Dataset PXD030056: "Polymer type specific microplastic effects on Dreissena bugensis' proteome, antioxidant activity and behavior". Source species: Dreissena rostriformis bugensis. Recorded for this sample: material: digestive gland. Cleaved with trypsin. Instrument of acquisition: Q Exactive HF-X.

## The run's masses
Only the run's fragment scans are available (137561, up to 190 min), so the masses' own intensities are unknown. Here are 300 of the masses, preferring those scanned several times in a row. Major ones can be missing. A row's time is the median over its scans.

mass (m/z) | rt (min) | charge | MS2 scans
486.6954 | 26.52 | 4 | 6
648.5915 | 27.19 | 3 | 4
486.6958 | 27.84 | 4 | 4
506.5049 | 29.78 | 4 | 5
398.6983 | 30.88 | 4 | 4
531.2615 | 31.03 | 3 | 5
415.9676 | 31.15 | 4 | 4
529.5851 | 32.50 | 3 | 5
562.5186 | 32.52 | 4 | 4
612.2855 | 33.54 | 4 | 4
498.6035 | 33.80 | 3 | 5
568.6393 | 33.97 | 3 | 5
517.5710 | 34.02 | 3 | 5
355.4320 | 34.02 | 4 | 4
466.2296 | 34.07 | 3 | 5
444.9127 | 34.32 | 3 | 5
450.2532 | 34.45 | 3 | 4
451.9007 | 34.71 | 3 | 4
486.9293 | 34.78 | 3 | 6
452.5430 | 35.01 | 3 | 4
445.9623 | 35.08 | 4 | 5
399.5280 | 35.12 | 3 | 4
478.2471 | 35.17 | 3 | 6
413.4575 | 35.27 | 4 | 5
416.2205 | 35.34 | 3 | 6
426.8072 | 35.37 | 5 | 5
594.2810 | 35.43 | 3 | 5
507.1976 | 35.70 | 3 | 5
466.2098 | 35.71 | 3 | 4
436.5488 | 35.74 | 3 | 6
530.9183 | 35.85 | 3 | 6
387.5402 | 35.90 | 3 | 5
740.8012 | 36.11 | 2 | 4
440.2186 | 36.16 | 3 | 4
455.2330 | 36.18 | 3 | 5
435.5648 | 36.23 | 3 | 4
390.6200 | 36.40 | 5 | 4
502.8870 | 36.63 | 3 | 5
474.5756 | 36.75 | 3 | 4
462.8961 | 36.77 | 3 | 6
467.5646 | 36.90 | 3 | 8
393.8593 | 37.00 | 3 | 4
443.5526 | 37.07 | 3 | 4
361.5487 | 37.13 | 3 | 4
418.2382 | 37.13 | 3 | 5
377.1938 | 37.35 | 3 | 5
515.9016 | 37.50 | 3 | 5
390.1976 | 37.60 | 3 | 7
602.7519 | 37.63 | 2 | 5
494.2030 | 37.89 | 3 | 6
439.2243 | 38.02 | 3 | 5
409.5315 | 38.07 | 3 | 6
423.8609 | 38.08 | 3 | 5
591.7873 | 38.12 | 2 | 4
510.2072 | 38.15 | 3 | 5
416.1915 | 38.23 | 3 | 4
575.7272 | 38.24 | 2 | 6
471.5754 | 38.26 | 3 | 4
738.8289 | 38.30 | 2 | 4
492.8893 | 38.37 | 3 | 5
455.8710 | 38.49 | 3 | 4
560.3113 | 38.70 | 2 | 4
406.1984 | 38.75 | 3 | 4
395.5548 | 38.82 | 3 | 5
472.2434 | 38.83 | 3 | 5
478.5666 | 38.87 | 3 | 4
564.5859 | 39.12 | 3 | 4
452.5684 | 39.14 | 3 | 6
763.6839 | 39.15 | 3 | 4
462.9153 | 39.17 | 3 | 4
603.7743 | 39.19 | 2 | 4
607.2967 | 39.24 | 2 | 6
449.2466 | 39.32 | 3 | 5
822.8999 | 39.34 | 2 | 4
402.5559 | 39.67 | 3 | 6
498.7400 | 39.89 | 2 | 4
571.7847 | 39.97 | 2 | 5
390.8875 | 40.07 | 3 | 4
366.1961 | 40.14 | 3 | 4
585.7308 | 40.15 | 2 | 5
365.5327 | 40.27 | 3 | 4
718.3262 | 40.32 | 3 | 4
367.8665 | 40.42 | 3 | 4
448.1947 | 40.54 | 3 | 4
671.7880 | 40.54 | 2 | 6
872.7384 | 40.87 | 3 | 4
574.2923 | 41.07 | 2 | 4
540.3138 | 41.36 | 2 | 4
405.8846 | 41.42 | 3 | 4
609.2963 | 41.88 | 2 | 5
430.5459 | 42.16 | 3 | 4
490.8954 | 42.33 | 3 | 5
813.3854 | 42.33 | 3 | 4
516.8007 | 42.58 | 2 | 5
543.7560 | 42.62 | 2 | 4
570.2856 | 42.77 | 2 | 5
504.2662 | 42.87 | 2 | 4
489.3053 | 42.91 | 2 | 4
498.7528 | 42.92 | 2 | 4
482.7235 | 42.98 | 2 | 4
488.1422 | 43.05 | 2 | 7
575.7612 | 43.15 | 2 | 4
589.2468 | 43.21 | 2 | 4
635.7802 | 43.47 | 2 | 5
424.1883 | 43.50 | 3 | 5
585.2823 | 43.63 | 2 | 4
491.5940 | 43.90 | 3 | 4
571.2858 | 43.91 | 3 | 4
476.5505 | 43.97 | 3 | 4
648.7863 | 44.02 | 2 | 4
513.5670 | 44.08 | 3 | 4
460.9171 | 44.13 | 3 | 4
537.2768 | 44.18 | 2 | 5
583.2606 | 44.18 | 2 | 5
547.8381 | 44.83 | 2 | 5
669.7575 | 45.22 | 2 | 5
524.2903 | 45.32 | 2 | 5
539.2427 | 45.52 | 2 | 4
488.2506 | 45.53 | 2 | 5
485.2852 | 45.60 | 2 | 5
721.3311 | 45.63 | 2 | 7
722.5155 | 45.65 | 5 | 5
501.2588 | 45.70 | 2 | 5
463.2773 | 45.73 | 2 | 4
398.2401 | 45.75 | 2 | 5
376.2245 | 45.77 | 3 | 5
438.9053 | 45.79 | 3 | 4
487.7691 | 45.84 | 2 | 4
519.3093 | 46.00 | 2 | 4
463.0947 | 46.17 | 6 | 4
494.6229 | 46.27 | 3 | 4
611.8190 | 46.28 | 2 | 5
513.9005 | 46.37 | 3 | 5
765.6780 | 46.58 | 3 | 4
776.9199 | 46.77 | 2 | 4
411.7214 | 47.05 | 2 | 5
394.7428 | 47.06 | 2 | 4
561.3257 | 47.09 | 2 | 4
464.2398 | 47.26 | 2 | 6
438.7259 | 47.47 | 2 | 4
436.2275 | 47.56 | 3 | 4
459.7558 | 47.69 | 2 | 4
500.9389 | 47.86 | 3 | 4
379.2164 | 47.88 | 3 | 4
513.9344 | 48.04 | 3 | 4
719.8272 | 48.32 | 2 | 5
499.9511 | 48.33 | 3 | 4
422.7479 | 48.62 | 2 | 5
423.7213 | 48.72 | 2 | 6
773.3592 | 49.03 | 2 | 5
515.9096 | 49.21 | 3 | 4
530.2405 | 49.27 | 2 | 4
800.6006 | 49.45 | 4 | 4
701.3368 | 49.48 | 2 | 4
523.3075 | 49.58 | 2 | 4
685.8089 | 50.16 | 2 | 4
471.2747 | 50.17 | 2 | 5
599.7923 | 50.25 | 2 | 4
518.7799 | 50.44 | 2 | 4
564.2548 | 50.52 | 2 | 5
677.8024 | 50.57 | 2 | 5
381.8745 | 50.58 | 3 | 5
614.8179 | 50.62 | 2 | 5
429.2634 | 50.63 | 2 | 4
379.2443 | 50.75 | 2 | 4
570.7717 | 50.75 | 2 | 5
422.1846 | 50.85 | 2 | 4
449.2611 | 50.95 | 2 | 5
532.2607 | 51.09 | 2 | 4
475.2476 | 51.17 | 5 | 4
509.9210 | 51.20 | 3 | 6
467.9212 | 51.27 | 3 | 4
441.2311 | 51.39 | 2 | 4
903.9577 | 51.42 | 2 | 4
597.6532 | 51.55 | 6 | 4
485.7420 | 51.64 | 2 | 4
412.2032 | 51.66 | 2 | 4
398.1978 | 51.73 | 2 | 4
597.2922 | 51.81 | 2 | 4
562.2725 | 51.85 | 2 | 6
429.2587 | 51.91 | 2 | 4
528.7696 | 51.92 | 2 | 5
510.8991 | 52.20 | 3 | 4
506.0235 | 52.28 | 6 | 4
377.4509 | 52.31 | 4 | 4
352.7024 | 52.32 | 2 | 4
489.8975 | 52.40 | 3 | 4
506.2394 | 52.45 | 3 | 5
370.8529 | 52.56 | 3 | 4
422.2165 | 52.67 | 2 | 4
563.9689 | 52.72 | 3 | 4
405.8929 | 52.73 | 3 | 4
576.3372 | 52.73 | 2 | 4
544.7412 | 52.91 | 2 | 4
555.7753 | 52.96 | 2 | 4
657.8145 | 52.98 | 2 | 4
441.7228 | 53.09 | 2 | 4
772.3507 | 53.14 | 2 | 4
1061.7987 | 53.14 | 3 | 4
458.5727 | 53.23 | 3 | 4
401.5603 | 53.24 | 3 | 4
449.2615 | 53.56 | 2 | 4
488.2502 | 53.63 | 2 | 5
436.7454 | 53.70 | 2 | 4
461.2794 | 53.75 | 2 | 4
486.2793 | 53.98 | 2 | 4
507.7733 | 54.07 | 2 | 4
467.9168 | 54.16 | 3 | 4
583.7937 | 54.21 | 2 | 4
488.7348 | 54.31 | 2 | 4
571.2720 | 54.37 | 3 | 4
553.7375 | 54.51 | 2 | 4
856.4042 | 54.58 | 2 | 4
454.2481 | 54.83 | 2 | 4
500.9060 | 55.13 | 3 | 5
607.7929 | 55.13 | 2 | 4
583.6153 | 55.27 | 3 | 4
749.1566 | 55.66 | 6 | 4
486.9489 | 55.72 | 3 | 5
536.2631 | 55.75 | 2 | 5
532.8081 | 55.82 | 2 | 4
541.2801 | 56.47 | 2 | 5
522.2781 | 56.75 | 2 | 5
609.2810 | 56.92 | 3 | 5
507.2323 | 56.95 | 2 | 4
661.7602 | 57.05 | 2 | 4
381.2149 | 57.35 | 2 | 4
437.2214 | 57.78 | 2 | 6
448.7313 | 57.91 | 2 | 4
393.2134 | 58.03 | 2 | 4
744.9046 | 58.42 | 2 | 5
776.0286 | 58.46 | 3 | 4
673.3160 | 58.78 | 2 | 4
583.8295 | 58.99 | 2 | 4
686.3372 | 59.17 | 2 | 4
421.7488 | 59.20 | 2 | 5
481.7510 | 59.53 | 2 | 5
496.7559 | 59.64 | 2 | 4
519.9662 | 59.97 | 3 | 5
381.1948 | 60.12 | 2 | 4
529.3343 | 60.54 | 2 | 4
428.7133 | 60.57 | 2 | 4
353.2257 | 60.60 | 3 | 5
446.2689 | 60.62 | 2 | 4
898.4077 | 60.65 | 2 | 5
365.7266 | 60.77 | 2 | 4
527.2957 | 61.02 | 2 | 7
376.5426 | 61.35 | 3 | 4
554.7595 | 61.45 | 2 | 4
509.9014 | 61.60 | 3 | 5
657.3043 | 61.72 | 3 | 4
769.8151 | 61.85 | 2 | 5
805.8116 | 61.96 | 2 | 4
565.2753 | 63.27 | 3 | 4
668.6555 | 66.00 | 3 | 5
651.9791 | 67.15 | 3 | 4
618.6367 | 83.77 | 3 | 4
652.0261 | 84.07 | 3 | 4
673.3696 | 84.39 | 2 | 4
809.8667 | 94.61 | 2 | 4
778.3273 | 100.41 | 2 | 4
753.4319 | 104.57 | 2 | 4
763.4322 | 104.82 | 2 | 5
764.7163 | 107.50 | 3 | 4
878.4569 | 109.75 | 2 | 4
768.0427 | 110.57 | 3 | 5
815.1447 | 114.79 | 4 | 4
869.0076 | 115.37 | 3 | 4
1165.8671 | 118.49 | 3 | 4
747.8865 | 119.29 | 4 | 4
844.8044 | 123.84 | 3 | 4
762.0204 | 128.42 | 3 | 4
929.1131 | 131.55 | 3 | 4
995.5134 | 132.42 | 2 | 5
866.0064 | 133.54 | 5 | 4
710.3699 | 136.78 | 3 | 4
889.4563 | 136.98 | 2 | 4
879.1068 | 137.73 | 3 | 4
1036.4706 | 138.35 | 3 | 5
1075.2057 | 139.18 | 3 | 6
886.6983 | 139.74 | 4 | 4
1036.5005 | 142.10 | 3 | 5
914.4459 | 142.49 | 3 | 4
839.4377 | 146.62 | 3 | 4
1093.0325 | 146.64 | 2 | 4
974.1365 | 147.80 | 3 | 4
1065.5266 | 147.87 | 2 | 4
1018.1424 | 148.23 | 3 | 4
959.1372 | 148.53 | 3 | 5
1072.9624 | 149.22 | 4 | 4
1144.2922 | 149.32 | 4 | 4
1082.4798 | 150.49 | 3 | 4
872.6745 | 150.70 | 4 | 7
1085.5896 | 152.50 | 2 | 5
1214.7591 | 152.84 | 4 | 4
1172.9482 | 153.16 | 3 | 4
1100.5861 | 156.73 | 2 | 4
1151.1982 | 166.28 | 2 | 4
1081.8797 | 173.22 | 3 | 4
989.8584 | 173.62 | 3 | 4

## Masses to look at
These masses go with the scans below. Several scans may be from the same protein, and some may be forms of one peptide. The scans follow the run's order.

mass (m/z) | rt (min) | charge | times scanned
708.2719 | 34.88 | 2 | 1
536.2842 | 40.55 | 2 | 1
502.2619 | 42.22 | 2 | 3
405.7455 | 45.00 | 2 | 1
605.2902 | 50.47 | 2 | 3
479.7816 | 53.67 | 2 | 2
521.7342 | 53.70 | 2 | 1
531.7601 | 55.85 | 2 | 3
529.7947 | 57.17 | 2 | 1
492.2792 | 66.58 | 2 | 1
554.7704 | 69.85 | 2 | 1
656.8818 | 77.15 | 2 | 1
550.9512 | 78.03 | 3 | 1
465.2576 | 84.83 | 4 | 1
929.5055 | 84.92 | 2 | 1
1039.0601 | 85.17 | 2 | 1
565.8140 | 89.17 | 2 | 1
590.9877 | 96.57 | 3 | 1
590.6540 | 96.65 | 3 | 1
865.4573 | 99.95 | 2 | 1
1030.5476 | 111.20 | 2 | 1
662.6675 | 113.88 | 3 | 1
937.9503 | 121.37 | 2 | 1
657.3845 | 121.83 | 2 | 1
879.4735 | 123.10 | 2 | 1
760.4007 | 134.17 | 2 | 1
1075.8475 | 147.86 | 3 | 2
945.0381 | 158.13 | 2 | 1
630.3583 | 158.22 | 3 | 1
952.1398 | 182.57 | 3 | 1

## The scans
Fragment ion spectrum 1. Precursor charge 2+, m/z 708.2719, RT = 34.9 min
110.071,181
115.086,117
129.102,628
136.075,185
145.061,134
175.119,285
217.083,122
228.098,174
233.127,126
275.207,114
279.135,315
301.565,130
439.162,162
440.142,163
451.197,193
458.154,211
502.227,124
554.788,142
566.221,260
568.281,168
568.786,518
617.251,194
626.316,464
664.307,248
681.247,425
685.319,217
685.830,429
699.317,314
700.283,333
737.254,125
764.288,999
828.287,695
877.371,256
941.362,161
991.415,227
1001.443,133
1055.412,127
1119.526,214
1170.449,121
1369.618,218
Peptide: GSTDNIM[+15.9949]DDM[+15.9949]ER
Chance of being right: 99%
Protein: T-complex protein 1 subunit theta (DPMN_046421, A0A9D4I0I3, Dreissena polymorpha)
Peak annotations:
175.119: y1 +R
451.197: y3 +M[+15.9949]E
566.221: y4 +D
681.247: y5 +D
828.287: y6 +M[+15.9949]
941.362: y7 +I
1055.412: y8 +N
1170.449: y9 +D
145.061: b2 +GS
502.227: y4-64
617.251: y5-64
764.288: y6-64
877.371: y7-64
991.415: y8-64
228.098: b3-18
458.154: b5-17

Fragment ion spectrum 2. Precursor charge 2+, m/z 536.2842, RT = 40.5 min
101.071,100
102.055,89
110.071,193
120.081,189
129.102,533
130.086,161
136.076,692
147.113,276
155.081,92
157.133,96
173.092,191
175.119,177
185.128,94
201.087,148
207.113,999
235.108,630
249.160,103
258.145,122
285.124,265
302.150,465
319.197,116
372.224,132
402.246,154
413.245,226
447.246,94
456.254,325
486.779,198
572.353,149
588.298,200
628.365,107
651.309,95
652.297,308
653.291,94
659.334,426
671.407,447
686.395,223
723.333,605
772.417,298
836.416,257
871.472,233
Peptide: AEGQNGLAGVR
Chance of being right: 90%
Protein: AP-3 complex subunit delta domain-containing protein (DPMN_085914, A0A9D4BKP6, Dreissena polymorpha)
Peak annotations:
175.119: y1 +R
402.246: y4 +AGV
572.353: y6 +GL
686.395: y7 +N
871.472: y9 +GQ
201.087: b2 +AE
653.291: b7-17
173.092: a2
101.071: imm(Q)
102.055: imm(E)
Looks chimeric with: AYIAAM[+15.9949]DTAK [z=2] - y1 147.113, b2 235.108, y3 319.197, y6 652.297, y7 723.333, y8 836.416

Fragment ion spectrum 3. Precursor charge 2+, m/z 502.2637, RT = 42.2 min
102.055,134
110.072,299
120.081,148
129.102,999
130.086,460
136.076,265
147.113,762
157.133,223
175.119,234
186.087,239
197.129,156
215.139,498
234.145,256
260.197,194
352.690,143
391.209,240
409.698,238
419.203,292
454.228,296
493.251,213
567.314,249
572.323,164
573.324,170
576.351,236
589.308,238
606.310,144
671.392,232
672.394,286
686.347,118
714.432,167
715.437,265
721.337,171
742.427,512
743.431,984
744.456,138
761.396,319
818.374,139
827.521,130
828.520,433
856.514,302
Peptide: ELGHLGYSK
Chance of being right: 99%
Protein: Cytochrome b-c1 complex subunit 8 (DPMN_114563, A0A9D4KL70, Dreissena polymorpha)
Peak annotations:
147.113: y1 +K
234.145: y2 +S
454.228: y4 +GY
567.314: y5 +L
352.690: y6^2+ +H
761.396: y7 +G
129.102: y1-18
130.086: y1-17
419.203: b4-18
589.308: b6-18
102.055: a1
215.139: a2
110.072: imm(H)
136.076: imm(Y)

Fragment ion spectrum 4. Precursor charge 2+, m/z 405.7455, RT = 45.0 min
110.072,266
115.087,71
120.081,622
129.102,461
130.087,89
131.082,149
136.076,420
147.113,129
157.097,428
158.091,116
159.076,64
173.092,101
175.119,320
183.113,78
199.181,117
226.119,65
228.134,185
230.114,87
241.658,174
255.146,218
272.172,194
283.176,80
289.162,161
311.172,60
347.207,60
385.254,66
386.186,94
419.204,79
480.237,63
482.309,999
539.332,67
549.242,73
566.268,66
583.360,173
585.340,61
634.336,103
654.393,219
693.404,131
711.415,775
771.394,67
Peptide: VGATPLPR
Chance of being right: 99%
Protein: T-complex protein 1 subunit theta (DPMN_046421, A0A9D4I0I3, Dreissena polymorpha)
Peak annotations:
175.119: y1 +R
272.172: y2 +P
385.254: y3 +L
482.309: y4 +P
241.658: y4^2+
583.360: y5 +T
654.393: y6 +A
711.415: y7 +G
157.097: b2 +VG
228.134: b3 +A
158.091: y1-17
255.146: y2-17
283.176: y5-18^2+
693.404: y7-18
347.207: y7-18^2+
311.172: b4-18
129.102: a2
173.092: internal AT
230.114: internal GAT

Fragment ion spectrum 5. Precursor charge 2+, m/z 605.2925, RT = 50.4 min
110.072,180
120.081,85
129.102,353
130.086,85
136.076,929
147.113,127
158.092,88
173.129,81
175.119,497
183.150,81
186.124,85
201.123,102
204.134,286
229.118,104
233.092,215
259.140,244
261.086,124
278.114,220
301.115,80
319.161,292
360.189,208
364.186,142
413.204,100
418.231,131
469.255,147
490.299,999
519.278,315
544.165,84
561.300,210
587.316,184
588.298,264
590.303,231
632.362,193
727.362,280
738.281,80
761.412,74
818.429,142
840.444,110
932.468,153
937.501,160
Peptide: YNNGEITVDGK
Chance of being right: 99%
Protein: AP-3 complex subunit delta domain-containing protein (DPMN_085914, A0A9D4BKP6, Dreissena polymorpha)
Peak annotations:
147.113: y1 +K
204.134: y2 +G
319.161: y3 +D
418.231: y4 +V
519.278: y5 +T
632.362: y6 +I
761.412: y7 +E
818.429: y8 +G
932.468: y9 +N
278.114: b2 +YN
129.102: y1-18
130.086: y1-17
186.124: y2-18
261.086: b2-17
301.115: internal NGE
136.076: imm(Y)

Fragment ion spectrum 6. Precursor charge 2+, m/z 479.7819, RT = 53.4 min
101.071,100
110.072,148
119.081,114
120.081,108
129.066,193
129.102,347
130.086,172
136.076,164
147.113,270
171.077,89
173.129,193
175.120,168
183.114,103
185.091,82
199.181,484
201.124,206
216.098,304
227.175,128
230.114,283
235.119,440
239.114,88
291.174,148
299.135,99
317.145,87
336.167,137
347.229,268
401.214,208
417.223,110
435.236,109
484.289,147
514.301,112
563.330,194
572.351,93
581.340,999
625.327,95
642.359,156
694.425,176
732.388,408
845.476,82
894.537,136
Peptide: LLAENASIK
Chance of being right: 75%
Protein: AP-3 complex subunit delta domain-containing protein (DPMN_085914, A0A9D4BKP6, Dreissena polymorpha), if the peptide is right
Peak annotations:
147.113: y1 +K
347.229: y3 +SI
732.388: y7
845.476: y8 +L
227.175: b2 +LL
129.102: y1-18
130.086: y1-17
201.124: y4-17^2+
514.301: y5-18
199.181: a2

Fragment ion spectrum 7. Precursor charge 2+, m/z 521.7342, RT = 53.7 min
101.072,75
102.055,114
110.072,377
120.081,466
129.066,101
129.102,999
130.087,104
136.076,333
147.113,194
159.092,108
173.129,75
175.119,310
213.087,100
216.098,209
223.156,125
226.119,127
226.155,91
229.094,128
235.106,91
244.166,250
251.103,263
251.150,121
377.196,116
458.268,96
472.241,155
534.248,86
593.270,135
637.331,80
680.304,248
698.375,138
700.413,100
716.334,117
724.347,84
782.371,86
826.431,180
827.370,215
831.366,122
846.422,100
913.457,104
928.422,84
Peptide: unknown

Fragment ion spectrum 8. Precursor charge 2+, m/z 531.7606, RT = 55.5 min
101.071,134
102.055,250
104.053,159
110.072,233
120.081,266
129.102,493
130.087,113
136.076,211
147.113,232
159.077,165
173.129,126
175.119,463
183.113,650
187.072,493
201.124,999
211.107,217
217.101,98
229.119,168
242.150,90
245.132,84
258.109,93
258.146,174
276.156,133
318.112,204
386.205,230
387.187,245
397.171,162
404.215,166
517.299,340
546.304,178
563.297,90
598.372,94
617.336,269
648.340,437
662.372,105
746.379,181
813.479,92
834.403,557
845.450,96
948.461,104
Peptide: EVGEMLQEK
Chance of being right: 99%
Protein: AP-3 complex subunit delta domain-containing protein (DPMN_085914, A0A9D4BKP6, Dreissena polymorpha)
Peak annotations:
147.113: y1 +K
276.156: y2 +E
404.215: y3 +Q
517.299: y4 +L
648.340: y5 +M
834.403: y7 +GE
229.119: b2 +EV
129.102: y1-18
130.087: y1-17
386.205: y3-18
387.187: y3-17
211.107: b2-18
397.171: b4-18
102.055: a1
201.124: a2
258.146: a3
159.077: internal GE-28
187.072: internal GE
242.150: internal LQ
245.132: internal ML
258.109: internal QE
318.112: internal GEM
101.071: imm(Q)
104.053: imm(M)

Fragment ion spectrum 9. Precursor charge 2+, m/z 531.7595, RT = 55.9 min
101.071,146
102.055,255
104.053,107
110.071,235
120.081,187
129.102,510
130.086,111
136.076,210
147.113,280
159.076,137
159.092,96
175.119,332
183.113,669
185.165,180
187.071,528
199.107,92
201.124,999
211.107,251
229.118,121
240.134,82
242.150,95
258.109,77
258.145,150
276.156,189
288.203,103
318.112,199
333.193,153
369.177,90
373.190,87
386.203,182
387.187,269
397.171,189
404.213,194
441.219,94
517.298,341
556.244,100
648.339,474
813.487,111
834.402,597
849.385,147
Same precursor as scan 8 and at about the same time. Recurring here: that scan's b2, y1, y2, y3, y4, y5 and y7.
Peptide: EVGEMLQEK
Chance of being right: 99%
Protein: AP-3 complex subunit delta domain-containing protein (DPMN_085914, A0A9D4BKP6, Dreissena polymorpha)
Peak annotations:
147.113: y1 +K
276.156: y2 +E
404.213: y3 +Q
517.298: y4 +L
648.339: y5 +M
834.402: y7 +GE
229.118: b2 +EV
129.102: y1-18
130.086: y1-17
386.203: y3-18
387.187: y3-17
211.107: b2-18
397.171: b4-18
102.055: a1
201.124: a2
258.145: a3
159.076: internal GE-28
187.071: internal GE
242.150: internal LQ
258.109: internal QE
318.112: internal GEM
373.190: internal MLQ
101.071: imm(Q)
104.053: imm(M)

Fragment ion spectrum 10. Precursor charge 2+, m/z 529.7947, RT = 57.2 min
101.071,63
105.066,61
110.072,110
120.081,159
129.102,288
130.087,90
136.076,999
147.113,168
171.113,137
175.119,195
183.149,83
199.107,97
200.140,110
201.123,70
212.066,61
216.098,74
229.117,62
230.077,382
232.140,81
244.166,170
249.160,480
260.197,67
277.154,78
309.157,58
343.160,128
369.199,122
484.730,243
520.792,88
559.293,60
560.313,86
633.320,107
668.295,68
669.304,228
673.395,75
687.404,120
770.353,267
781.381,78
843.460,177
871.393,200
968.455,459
Peptide: QGSVNEALLK
Chance of being right: 80%
Protein: Uncharacterized protein (DPMN_099253, A0A9D4LGX4, Dreissena polymorpha), if the peptide is right
Peak annotations:
147.113: y1 +K
260.197: y2 +L
687.404: y6
129.102: y1-18
130.087: y1-17
668.295: b7-18
781.381: b8-18
101.071: a1
520.792: precursor-18^2+

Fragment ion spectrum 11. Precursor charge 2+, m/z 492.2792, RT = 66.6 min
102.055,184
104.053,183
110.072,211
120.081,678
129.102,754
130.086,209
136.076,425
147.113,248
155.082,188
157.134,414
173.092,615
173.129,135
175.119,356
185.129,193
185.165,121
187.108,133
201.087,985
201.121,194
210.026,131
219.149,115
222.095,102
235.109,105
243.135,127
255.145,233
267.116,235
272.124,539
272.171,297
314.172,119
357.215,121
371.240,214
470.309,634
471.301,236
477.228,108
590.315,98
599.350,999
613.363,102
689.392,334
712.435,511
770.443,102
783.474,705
Peptide: AEALEVVPR
Chance of being right: 99%
Protein: T-complex protein 1 subunit theta (DPMN_046421, A0A9D4I0I3, Dreissena polymorpha)
Peak annotations:
175.119: y1 +R
272.171: y2 +P
371.240: y3 +V
470.309: y4 +V
599.350: y5 +E
712.435: y6 +L
783.474: y7 +A
201.087: b2 +AE
272.124: b3 +A
255.145: y2-17
173.092: a2
157.134: internal AL-28
185.129: internal AL
243.135: internal LE
314.172: internal EAL
102.055: imm(E)

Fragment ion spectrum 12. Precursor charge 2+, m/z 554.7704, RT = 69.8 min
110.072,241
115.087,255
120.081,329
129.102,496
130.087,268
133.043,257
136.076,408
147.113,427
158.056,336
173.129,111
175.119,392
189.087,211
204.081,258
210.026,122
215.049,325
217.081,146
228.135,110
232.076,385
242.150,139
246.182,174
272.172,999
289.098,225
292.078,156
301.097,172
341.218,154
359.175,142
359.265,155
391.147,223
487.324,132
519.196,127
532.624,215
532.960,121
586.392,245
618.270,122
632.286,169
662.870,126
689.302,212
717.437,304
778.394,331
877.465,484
Peptide: AC[+57.0215]C[+57.0215]MVQLVK
Chance of being right: 99%
Protein: AP-3 complex subunit delta domain-containing protein (DPMN_085914, A0A9D4BKP6, Dreissena polymorpha)
Peak annotations:
147.113: y1 +K
246.182: y2 +V
359.265: y3 +L
487.324: y4 +Q
586.392: y5 +V
717.437: y6 +M
877.465: y7 +C[+57.0215]
232.076: b2 +AC[+57.0215]
129.102: y1-18
130.087: y1-17
204.081: a2
341.218: internal VQL
359.175: internal MVQ
391.147: internal C[+57.0215]MV
133.043: imm(C(cam))

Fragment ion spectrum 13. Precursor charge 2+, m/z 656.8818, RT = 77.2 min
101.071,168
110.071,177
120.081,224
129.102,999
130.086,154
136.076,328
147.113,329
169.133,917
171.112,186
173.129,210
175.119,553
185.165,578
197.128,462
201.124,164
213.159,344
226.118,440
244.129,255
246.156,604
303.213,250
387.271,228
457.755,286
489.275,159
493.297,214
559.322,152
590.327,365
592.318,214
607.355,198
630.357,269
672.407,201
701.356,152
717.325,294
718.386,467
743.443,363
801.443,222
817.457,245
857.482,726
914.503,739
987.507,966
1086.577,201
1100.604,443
Peptide: VLDKNLQDLVR
Chance of being right: 99%
Protein: AP-3 complex subunit delta domain-containing protein (DPMN_085914, A0A9D4BKP6, Dreissena polymorpha)
Peak annotations:
175.119: y1 +R
387.271: y3 +LV
630.357: y5 +QD
743.443: y6 +L
857.482: y7 +N
493.297: y8^2+ +K
1100.604: y9 +D
213.159: b2 +VL
185.165: a2
101.071: imm(Q)

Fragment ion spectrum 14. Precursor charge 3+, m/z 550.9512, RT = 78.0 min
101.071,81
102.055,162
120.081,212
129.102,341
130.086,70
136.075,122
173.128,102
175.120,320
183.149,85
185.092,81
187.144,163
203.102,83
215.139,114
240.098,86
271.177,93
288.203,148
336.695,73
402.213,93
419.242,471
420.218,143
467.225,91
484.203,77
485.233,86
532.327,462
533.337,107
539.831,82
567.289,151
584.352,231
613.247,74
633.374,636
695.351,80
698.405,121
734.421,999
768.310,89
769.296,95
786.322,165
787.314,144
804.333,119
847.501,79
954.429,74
Peptide: QDKEESSITTIMIR
Chance of being right: 99%
Protein: T-complex protein 1 subunit theta (DPMN_046421, A0A9D4I0I3, Dreissena polymorpha)
Peak annotations:
175.120: y1 +R
288.203: y2 +I
419.242: y3 +M
532.327: y4 +I
633.374: y5 +T
734.421: y6 +T
847.501: y7 +I
804.333: b7
271.177: y2-17
402.213: y3-17
484.203: b4-17
613.247: b5-17
786.322: b7-18
787.314: b7-17
101.071: a1
185.092: internal TT-18
187.144: internal IT-28
203.102: internal TT
215.139: internal IT
102.055: imm(E)

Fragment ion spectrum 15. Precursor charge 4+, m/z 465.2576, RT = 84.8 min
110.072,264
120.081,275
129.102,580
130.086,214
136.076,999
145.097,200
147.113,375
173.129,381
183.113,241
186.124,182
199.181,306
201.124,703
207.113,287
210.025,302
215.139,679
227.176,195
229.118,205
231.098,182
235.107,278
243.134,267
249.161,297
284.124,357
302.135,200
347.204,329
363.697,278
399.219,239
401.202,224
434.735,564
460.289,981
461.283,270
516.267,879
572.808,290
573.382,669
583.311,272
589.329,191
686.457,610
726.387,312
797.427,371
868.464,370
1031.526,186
Peptide: ATEVLSLLYAAHQEGKK
Chance of being right: 99%
Protein: T-complex protein 1 subunit theta (DPMN_046421, A0A9D4I0I3, Dreissena polymorpha)
Peak annotations:
147.113: y1 +K
589.329: y5
726.387: y6 +H
363.697: y6^2+
797.427: y7 +A
399.219: y7^2+
868.464: y8 +A
434.735: y8^2+
1031.526: y9 +Y
516.267: y9^2+
572.808: y10^2+ +L
302.135: b3 +ATE
401.202: b4 +V
129.102: y1-18
130.086: y1-17
284.124: b3-18
583.311: b6-18
145.097: a2
173.129: internal LS-28
183.113: internal LS-18
186.124: internal GK
199.181: internal LL-28
201.124: internal LS
207.113: internal YA-28
227.176: internal LL
229.118: internal EV
231.098: internal TE
235.107: internal YA
110.072: imm(H)
136.076: imm(Y)

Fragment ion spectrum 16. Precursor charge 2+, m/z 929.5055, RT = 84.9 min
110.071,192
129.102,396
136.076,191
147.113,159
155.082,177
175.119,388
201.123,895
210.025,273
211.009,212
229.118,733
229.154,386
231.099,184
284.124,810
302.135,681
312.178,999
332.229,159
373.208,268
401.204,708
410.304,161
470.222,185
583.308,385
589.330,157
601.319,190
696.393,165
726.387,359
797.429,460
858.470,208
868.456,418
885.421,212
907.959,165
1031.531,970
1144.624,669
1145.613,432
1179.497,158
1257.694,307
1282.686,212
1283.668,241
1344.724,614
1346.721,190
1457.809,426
The same neutral mass as scan 15, at another charge and at about the same time. Shared peaks include scan 15's b3, b4, y1, y5, y6, y7, y8 and y9.
Peptide: ATEVLSLLYAAHQEGKK
Chance of being right: 99%
Protein: T-complex protein 1 subunit theta (DPMN_046421, A0A9D4I0I3, Dreissena polymorpha)
Peak annotations:
147.113: y1 +K
332.229: y3 +GK
589.330: y5 +QE
726.387: y6 +H
797.429: y7 +A
868.456: y8 +A
1031.531: y9 +Y
1257.694: y11 +LL
1344.724: y12 +S
1457.809: y13 +L
302.135: b3 +ATE
401.204: b4 +V
601.319: b6 +LS
129.102: y1-18
155.082: b2-18
284.124: b3-18
583.308: b6-18
696.393: b7-18
373.208: a4
201.123: internal LS
229.118: internal EV
231.099: internal TE
110.071: imm(H)
136.076: imm(Y)

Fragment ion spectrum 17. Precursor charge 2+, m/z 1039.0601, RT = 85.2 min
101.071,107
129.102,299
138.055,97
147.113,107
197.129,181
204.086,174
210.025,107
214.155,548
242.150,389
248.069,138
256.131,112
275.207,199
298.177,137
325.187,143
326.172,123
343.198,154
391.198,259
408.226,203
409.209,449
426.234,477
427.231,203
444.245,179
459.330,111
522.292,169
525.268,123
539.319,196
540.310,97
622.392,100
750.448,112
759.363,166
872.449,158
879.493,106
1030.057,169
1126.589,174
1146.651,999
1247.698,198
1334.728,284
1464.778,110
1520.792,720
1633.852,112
Peptide: QITTIGESTPGLEQYAIKK
Chance of being right: 99%
Protein: T-complex protein 1 subunit theta (DPMN_046421, A0A9D4I0I3, Dreissena polymorpha)
Peak annotations:
147.113: y1 +K
275.207: y2 +K
459.330: y4 +AI
622.392: y5 +Y
750.448: y6 +Q
879.493: y7 +E
1146.651: y10 +PGL
1247.698: y11 +T
1334.728: y12 +S
1520.792: y14 +GE
242.150: b2 +QI
343.198: b3 +T
444.245: b4 +T
129.102: y1-18
325.187: b3-18
326.172: b3-17
426.234: b4-18
539.319: b5-18
101.071: a1
214.155: a2
1030.057: precursor-18^2+
256.131: internal TPG
525.268: internal PGLEQ

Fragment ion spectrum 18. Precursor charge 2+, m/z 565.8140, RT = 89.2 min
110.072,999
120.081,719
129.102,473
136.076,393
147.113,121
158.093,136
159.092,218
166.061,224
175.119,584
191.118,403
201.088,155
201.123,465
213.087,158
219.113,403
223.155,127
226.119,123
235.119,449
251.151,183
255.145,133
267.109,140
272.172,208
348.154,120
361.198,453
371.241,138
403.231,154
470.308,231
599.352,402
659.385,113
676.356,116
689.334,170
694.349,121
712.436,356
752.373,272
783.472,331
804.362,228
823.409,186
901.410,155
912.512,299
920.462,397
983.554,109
Compared with scan 11, the neutral mass is about 147.07 Da heavier. Recurring here: scan 11's y1, y2, y3, y4, y5, y6 and y7. Shifted by that mass: that scan's b2 to 348.154 (b3 here).
Peptide: FAEALEVVPR
Chance of being right: 99%
Protein: T-complex protein 1 subunit theta (DPMN_046421, A0A9D4I0I3, Dreissena polymorpha)
Peak annotations:
175.119: y1 +R
272.172: y2 +P
371.241: y3 +V
470.308: y4 +V
599.352: y5 +E
712.436: y6 +L
783.472: y7 +A
912.512: y8 +E
983.554: y9 +A
219.113: b2 +FA
348.154: b3 +E
158.093: y1-17
255.145: y2-17
191.118: a2
201.088: internal AE
120.081: imm(F)

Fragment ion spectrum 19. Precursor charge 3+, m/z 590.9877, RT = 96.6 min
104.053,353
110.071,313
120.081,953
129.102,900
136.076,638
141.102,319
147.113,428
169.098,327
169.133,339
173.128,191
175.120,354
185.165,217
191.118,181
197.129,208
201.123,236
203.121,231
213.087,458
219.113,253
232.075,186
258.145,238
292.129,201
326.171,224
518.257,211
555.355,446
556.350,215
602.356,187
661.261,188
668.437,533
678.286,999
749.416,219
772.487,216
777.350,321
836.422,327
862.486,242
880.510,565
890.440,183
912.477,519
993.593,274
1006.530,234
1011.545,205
Peptide: KALEILPDLVC[+57.0215]ENQK as its M+1 isotope
Chance of being right: 99%
Protein: T-complex protein 1 subunit theta (DPMN_046421, A0A9D4I0I3, Dreissena polymorpha)
Peak annotations:
147.113: y1 +K
518.257: y4 +ENQ
678.286: y5 +C[+57.0215]
777.350: y6 +V
890.440: y7 +L
555.355: b5
668.437: b6 +L
880.510: b8 +PD
993.593: b9 +L
129.102: y1-18
258.145: y2-17
661.261: y5-17
326.171: internal LPD

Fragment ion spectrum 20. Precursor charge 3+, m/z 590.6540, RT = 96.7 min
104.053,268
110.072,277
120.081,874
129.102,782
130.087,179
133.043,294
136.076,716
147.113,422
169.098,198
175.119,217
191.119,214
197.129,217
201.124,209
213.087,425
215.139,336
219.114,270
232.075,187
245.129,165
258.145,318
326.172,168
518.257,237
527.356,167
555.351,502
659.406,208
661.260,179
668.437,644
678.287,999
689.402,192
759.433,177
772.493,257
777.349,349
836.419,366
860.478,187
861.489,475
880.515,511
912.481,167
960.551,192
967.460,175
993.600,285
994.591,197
Peptide: KALEILPDLVC[+57.0215]ENQK
Chance of being right: 99%
Protein: T-complex protein 1 subunit theta (DPMN_046421, A0A9D4I0I3, Dreissena polymorpha)
Peak annotations:
147.113: y1 +K
518.257: y4 +ENQ
678.287: y5 +C[+57.0215]
555.351: b5
668.437: b6 +L
880.515: b8 +PD
993.600: b9 +L
129.102: y1-18
130.087: y1-17
258.145: y2-17
661.260: y5-17
527.356: a5
326.172: internal LPD
133.043: imm(C(cam))

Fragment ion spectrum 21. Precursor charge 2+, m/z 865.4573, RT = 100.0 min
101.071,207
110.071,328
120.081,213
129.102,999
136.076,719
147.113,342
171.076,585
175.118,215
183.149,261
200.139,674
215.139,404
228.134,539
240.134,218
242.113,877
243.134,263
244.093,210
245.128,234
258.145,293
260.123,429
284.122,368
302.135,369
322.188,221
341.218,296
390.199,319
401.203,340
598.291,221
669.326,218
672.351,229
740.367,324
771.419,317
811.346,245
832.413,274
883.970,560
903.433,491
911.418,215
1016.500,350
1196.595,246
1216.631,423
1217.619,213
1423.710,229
Relative to scan 16, the neutral mass is about 128.10 Da lighter. Recurring here: scan 16's b3, b4 and y1. Moved by the same mass: scan 16's y6 to 598.291 (y5 here), y7 to 669.326 (y6 here), y8 to 740.367 (y7 here), y9 to 903.433 (y8 here), y12 to 1216.631 (y11 here).
Peptide: ATEVLSLLYAAHQEGK
Chance of being right: 99%
Protein: T-complex protein 1 subunit theta (DPMN_046421, A0A9D4I0I3, Dreissena polymorpha)
Peak annotations:
147.113: y1 +K
598.291: y5
669.326: y6 +A
740.367: y7 +A
903.433: y8 +Y
1016.500: y9 +L
1216.631: y11 +SL
302.135: b3 +ATE
401.203: b4 +V
129.102: y1-18
284.122: b3-18
101.071: imm(Q)
110.071: imm(H)
136.076: imm(Y)

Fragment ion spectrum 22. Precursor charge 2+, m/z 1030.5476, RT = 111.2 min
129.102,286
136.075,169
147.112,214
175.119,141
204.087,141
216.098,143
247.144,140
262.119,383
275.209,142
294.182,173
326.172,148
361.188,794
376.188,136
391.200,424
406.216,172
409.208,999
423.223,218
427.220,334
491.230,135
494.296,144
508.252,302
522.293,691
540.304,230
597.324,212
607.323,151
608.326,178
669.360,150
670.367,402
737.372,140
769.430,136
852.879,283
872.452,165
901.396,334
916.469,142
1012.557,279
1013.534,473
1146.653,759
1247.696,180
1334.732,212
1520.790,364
Relative to scan 17, the neutral mass is about 17.02 Da lighter. Shared peaks include that scan's y1, y2, y10, y11, y12 and y14. Shifted by that mass: that scan's b3 to 326.172, b4 to 427.220.
Peptide: [-17.0265]-QITTIGESTPGLEQYAIKK
Chance of being right: 99%
Protein: T-complex protein 1 subunit theta (DPMN_046421, A0A9D4I0I3, Dreissena polymorpha)
Peak annotations:
147.112: y1 +K
275.209: y2 +K
1146.653: y10
1247.696: y11 +T
1334.732: y12 +S
1520.790: y14 +GE
326.172: b3 +[-17.0265]-QIT
427.220: b4 +T
540.304: b5 +I
597.324: b6 +G
129.102: y1-18
409.208: b4-18
522.293: b5-18
136.075: imm(Y)

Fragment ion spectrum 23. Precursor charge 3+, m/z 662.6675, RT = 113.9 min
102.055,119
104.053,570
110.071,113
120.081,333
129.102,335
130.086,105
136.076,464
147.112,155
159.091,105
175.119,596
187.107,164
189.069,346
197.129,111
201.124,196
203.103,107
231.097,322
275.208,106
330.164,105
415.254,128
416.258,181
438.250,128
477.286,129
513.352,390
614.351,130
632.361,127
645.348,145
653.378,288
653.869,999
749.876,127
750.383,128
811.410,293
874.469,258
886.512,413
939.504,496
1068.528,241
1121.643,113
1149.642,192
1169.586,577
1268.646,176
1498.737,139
Peptide: MGLSVTEVTEGYELAMKK
Chance of being right: 99%
Protein: T-complex protein 1 subunit theta (DPMN_046421, A0A9D4I0I3, Dreissena polymorpha)
Peak annotations:
147.112: y1 +K
275.208: y2 +K
477.286: y4 +AM
939.504: y8
1068.528: y9 +E
1169.586: y10 +T
1268.646: y11 +V
1498.737: y13 +TE
749.876: y13^2+
189.069: b2 +MG
129.102: y1-18
130.086: y1-17
330.164: internal VTE
102.055: imm(E)
104.053: imm(M)
136.076: imm(Y)
750.383: y13^2+ isotope

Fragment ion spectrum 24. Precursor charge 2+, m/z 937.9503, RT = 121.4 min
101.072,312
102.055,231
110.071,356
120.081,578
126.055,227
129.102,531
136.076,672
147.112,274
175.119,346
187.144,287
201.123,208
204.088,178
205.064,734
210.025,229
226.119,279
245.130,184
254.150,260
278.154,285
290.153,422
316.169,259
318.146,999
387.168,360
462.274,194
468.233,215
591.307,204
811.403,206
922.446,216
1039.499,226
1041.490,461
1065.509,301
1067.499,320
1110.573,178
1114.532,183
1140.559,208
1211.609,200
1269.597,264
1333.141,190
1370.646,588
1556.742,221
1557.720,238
Peptide: M[+15.9949]GLSVTEVTEGYELAMK as its M+1 isotope
Chance of being right: 99%
Protein: T-complex protein 1 subunit theta (DPMN_046421, A0A9D4I0I3, Dreissena polymorpha)
Peak annotations:
147.112: y1 +K
278.154: y2 +M
462.274: y4 +LA
591.307: y5 +E
811.403: y7 +GY
1041.490: y9 +TE
1140.559: y10 +V
1269.597: y11 +E
1370.646: y12 +T
1556.742: y14 +SV
205.064: b2 +M[+15.9949]G
318.146: b3 +L
129.102: y1-18
254.150: b3-64
387.168: b4-18
290.153: a3
201.123: internal LS
316.169: internal LAM
102.055: imm(E)
136.076: imm(Y)

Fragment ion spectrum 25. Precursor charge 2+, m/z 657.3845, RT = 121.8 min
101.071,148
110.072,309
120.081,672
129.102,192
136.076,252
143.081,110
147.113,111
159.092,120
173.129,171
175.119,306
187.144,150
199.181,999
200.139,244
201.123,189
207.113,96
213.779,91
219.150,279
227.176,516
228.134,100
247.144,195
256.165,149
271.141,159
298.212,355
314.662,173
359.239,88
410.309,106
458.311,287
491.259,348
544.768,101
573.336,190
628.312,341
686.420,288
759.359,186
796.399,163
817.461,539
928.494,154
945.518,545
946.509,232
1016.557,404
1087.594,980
Peptide: LIAAQMLDVAIR
Chance of being right: 99%
Protein: AP-3 complex subunit delta domain-containing protein (DPMN_085914, A0A9D4BKP6, Dreissena polymorpha)
Peak annotations:
175.119: y1 +R
359.239: y3 +AI
458.311: y4 +V
573.336: y5 +D
686.420: y6 +L
817.461: y7 +M
945.518: y8 +Q
1016.557: y9 +A
1087.594: y10 +A
227.176: b2 +LI
298.212: b3 +A
928.494: y8-17
199.181: a2
143.081: internal AA
256.165: internal IAA
271.141: internal AAQ
101.071: imm(Q)

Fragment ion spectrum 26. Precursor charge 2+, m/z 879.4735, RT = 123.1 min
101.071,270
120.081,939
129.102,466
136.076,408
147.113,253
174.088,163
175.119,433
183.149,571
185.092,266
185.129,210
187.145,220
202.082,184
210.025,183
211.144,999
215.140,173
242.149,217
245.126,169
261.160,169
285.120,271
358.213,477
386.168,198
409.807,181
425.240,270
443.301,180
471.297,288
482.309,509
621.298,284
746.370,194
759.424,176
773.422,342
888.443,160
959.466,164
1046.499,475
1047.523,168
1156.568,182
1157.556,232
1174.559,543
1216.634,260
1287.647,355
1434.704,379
Peptide: LPIFIQSADLEVQER
Chance of being right: 99%
Protein: AP-3 complex subunit delta domain-containing protein (DPMN_085914, A0A9D4BKP6, Dreissena polymorpha)
Peak annotations:
175.119: y1 +R
773.422: y6
888.443: y7 +D
959.466: y8 +A
1046.499: y9 +S
1174.559: y10 +Q
1287.647: y11 +I
1434.704: y12 +F
211.144: b2 +LP
471.297: b4 +IF
1156.568: y10-18
1157.556: y10-17
183.149: a2
443.301: a4
242.149: internal IQ
261.160: internal IF
358.213: internal PIF
101.071: imm(Q)
120.081: imm(F)

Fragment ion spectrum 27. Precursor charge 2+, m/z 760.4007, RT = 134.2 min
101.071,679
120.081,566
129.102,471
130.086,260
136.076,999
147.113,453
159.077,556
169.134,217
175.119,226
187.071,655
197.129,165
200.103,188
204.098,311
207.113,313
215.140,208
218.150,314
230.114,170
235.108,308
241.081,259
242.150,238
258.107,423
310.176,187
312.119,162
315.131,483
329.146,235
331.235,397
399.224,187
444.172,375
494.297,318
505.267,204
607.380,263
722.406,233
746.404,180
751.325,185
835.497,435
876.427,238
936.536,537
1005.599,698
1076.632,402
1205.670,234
Peptide: DAQEAGILDLYLAK
Chance of being right: 99%
Protein: T-complex protein 1 subunit theta (DPMN_046421, A0A9D4I0I3, Dreissena polymorpha)
Peak annotations:
147.113: y1 +K
218.150: y2 +A
331.235: y3 +L
494.297: y4 +Y
607.380: y5 +L
722.406: y6 +D
835.497: y7 +L
1005.599: y9 +GI
1076.632: y10 +A
1205.670: y11 +E
187.071: b2 +DA
315.131: b3 +Q
444.172: b4 +E
129.102: y1-18
130.086: y1-17
159.077: a2
200.103: internal AQ
230.114: internal QE-28
242.150: internal AGI
258.107: internal QE
329.146: internal AQE
399.224: internal GILD
505.267: internal LDLY
101.071: imm(Q)
136.076: imm(Y)

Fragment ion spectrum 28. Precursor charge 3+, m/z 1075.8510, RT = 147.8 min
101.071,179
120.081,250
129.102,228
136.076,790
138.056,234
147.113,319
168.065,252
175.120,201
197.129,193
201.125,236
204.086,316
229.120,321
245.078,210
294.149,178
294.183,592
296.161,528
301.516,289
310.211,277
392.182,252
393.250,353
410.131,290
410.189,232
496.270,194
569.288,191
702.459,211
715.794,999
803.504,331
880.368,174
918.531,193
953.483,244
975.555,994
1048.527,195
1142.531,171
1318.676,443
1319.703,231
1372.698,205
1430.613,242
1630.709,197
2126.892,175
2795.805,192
Peptide: VTPPTPEEAGYC[+57.0215]DNVYIDEVGDTPVIVFK as its M+1 isotope
Chance of being right: 90%
Protein: T-complex protein 1 subunit theta (DPMN_046421, A0A9D4I0I3, Dreissena polymorpha)
Peak annotations:
147.113: y1 +K
294.183: y2 +F
393.250: y3 +V
197.129: y3^2+
702.459: y6 +PVI
803.504: y7 +T
918.531: y8 +D
975.555: y9 +G
1318.676: y12 +DEV
201.125: b2 +VT
496.270: b5 +PPT
1142.531: b11
1630.709: b15
129.102: y1-18
953.483: y17-17^2+
229.120: internal ID
245.078: internal DE
296.161: internal TPP
310.211: internal PVI
392.182: internal YID
120.081: imm(F)
136.076: imm(Y)

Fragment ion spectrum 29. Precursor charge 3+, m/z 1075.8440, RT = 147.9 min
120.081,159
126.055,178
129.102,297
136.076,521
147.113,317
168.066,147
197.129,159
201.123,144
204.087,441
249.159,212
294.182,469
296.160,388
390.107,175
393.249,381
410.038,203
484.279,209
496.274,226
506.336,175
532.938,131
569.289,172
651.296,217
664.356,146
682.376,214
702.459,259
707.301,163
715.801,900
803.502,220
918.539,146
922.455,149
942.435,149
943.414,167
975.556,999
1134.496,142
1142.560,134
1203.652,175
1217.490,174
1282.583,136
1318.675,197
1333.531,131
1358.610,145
Peptide: VTPPTPEEAGYC[+57.0215]DN[+0.9840]VYIDEVGDTPVIVFK
Chance of being right: 75%
Alternative assignments: VTPPTPEEAGYC[+57.0215]DNVYIDEVGDTPVIVFK as its M+1 isotope [10%]
The extra dalton could be deamidation or an isotope peak.
Protein: T-complex protein 1 subunit theta (DPMN_046421, A0A9D4I0I3, Dreissena polymorpha)
Peak annotations for the leading candidate:
147.113: y1 +K
294.182: y2 +F
393.249: y3 +V
197.129: y3^2+
506.336: y4 +I
702.459: y6 +PV
803.502: y7 +T
918.539: y8 +D
975.556: y9 +G
1203.652: y11 +EV
1318.675: y12 +D
201.123: b2 +VT
496.274: b5 +PPT
922.455: b9
129.102: y1-18
296.160: internal TPP
651.296: internal PPTPEE
120.081: imm(F)
136.076: imm(Y)

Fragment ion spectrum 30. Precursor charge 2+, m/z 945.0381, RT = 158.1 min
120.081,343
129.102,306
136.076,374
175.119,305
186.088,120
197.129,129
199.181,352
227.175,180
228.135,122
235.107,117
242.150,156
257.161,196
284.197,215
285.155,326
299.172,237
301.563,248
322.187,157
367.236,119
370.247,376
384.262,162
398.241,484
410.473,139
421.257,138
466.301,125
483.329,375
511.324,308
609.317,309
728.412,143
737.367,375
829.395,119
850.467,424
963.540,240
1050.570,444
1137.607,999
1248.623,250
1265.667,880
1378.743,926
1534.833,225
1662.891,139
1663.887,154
Peptide: unassigned

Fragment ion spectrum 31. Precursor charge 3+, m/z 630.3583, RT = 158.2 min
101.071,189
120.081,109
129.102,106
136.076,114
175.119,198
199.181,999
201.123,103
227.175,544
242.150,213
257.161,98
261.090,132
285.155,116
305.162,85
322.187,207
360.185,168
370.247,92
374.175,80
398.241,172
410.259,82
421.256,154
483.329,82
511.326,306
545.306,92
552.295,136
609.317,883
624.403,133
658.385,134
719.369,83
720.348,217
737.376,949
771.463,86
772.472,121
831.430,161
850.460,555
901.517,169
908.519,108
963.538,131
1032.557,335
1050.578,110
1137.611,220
Peptide: unassigned

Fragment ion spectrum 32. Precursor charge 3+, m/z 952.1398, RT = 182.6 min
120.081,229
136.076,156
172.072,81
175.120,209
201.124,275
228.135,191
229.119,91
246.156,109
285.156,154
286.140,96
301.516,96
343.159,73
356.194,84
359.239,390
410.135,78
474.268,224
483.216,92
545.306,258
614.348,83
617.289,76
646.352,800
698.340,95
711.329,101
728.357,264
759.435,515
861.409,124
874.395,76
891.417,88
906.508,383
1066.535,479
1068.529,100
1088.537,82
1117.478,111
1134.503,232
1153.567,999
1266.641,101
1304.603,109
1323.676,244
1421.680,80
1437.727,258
Peptide: DLGSQNLYDAGVALNGLSC[+57.0215]FITADLAR
Chance of being right: 99%
Protein: AP-3 complex subunit delta domain-containing protein (DPMN_085914, A0A9D4BKP6, Dreissena polymorpha)
Peak annotations:
175.120: y1 +R
246.156: y2 +A
359.239: y3 +L
474.268: y4 +D
545.306: y5 +A
646.352: y6 +T
759.435: y7 +I
906.508: y8 +F
1066.535: y9 +C[+57.0215]
1153.567: y10 +S
1266.641: y11 +L
1323.676: y12 +G
1437.727: y13 +N
229.119: b2 +DL
286.140: b3 +G
728.357: b7
891.417: b8 +Y
1134.503: b11 +DAG
1304.603: b13 +VA
483.216: b5-18
711.329: b7-17
874.395: b8-17
1117.478: b11-17
201.124: a2
172.072: internal NG
228.135: internal NL
285.156: internal LNG
343.159: internal DAGV
356.194: internal QNL
120.081: imm(F)
136.076: imm(Y)

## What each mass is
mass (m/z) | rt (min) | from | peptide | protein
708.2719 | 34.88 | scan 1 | GSTDNIM[+15.9949]DDM[+15.9949]ER | T-complex protein 1 subunit theta (A0A9D4I0I3)
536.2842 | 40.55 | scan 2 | AEGQNGLAGVR | AP-3 complex subunit delta domain-containing protein (A0A9D4BKP6)
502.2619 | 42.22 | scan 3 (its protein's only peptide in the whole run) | ELGHLGYSK | Cytochrome b-c1 complex subunit 8 (A0A9D4KL70) (rests on one peptide)
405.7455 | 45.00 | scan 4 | VGATPLPR | T-complex protein 1 subunit theta (A0A9D4I0I3)
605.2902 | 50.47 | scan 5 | YNNGEITVDGK | AP-3 complex subunit delta domain-containing protein (A0A9D4BKP6)
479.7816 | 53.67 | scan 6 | LLAENASIK (uncertain) | AP-3 complex subunit delta domain-containing protein (A0A9D4BKP6), if the peptide is right
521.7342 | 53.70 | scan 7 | unknown | -
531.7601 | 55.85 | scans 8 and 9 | EVGEMLQEK | AP-3 complex subunit delta domain-containing protein (A0A9D4BKP6)
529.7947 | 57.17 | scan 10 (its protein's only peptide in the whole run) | QGSVNEALLK (uncertain) | Uncharacterized protein (A0A9D4LGX4), if the peptide is right (rests on one peptide)
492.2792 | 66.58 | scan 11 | AEALEVVPR | T-complex protein 1 subunit theta (A0A9D4I0I3)
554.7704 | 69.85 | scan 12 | AC[+57.0215]C[+57.0215]MVQLVK | AP-3 complex subunit delta domain-containing protein (A0A9D4BKP6)
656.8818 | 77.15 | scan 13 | VLDKNLQDLVR | AP-3 complex subunit delta domain-containing protein (A0A9D4BKP6)
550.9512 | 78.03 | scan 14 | QDKEESSITTIMIR | T-complex protein 1 subunit theta (A0A9D4I0I3)
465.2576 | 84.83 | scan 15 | ATEVLSLLYAAHQEGKK | T-complex protein 1 subunit theta (A0A9D4I0I3)
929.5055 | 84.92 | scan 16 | ATEVLSLLYAAHQEGKK | T-complex protein 1 subunit theta (A0A9D4I0I3)
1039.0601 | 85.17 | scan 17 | QITTIGESTPGLEQYAIKK | T-complex protein 1 subunit theta (A0A9D4I0I3)
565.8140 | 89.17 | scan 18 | FAEALEVVPR | T-complex protein 1 subunit theta (A0A9D4I0I3)
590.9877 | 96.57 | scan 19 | KALEILPDLVC[+57.0215]ENQK as its M+1 isotope | T-complex protein 1 subunit theta (A0A9D4I0I3)
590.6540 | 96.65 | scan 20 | KALEILPDLVC[+57.0215]ENQK | T-complex protein 1 subunit theta (A0A9D4I0I3)
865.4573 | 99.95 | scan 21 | ATEVLSLLYAAHQEGK | T-complex protein 1 subunit theta (A0A9D4I0I3)
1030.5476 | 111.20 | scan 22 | [-17.0265]-QITTIGESTPGLEQYAIKK | T-complex protein 1 subunit theta (A0A9D4I0I3)
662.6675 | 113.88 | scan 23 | MGLSVTEVTEGYELAMKK | T-complex protein 1 subunit theta (A0A9D4I0I3)
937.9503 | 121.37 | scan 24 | M[+15.9949]GLSVTEVTEGYELAMK as its M+1 isotope | T-complex protein 1 subunit theta (A0A9D4I0I3)
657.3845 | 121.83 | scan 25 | LIAAQMLDVAIR | AP-3 complex subunit delta domain-containing protein (A0A9D4BKP6)
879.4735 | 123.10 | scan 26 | LPIFIQSADLEVQER | AP-3 complex subunit delta domain-containing protein (A0A9D4BKP6)
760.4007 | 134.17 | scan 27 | DAQEAGILDLYLAK | T-complex protein 1 subunit theta (A0A9D4I0I3)
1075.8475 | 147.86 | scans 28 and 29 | VTPPTPEEAGYC[+57.0215]DNVYIDEVGDTPVIVFK as its M+1 isotope | T-complex protein 1 subunit theta (A0A9D4I0I3)
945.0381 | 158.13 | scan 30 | unknown | -
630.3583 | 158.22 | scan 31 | unknown | -
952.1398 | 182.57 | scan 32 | DLGSQNLYDAGVALNGLSC[+57.0215]FITADLAR | AP-3 complex subunit delta domain-containing protein (A0A9D4BKP6)

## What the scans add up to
- Scans 1, 4, 11, 14, 15, 16, 17, 18, 19, 20, 21, 22, 23, 24, 27, 28 and 29: 13 peptides of T-complex protein 1 subunit theta (DPMN_046421, A0A9D4I0I3, Dreissena polymorpha). These scans cover residues 67-98, 274-336, 368-396, 406-422 and 437-450 of its 492 residues.
- Scans 2, 5, 8, 9, 12, 13, 25, 26 and 32: 8 peptides of AP-3 complex subunit delta domain-containing protein (DPMN_085914, A0A9D4BKP6, Dreissena polymorpha). These scans cover residues 13-23, 130-156, 447-458, 548-591 and 1250-1260 of its 1283 residues. Scan 6 may belong here too.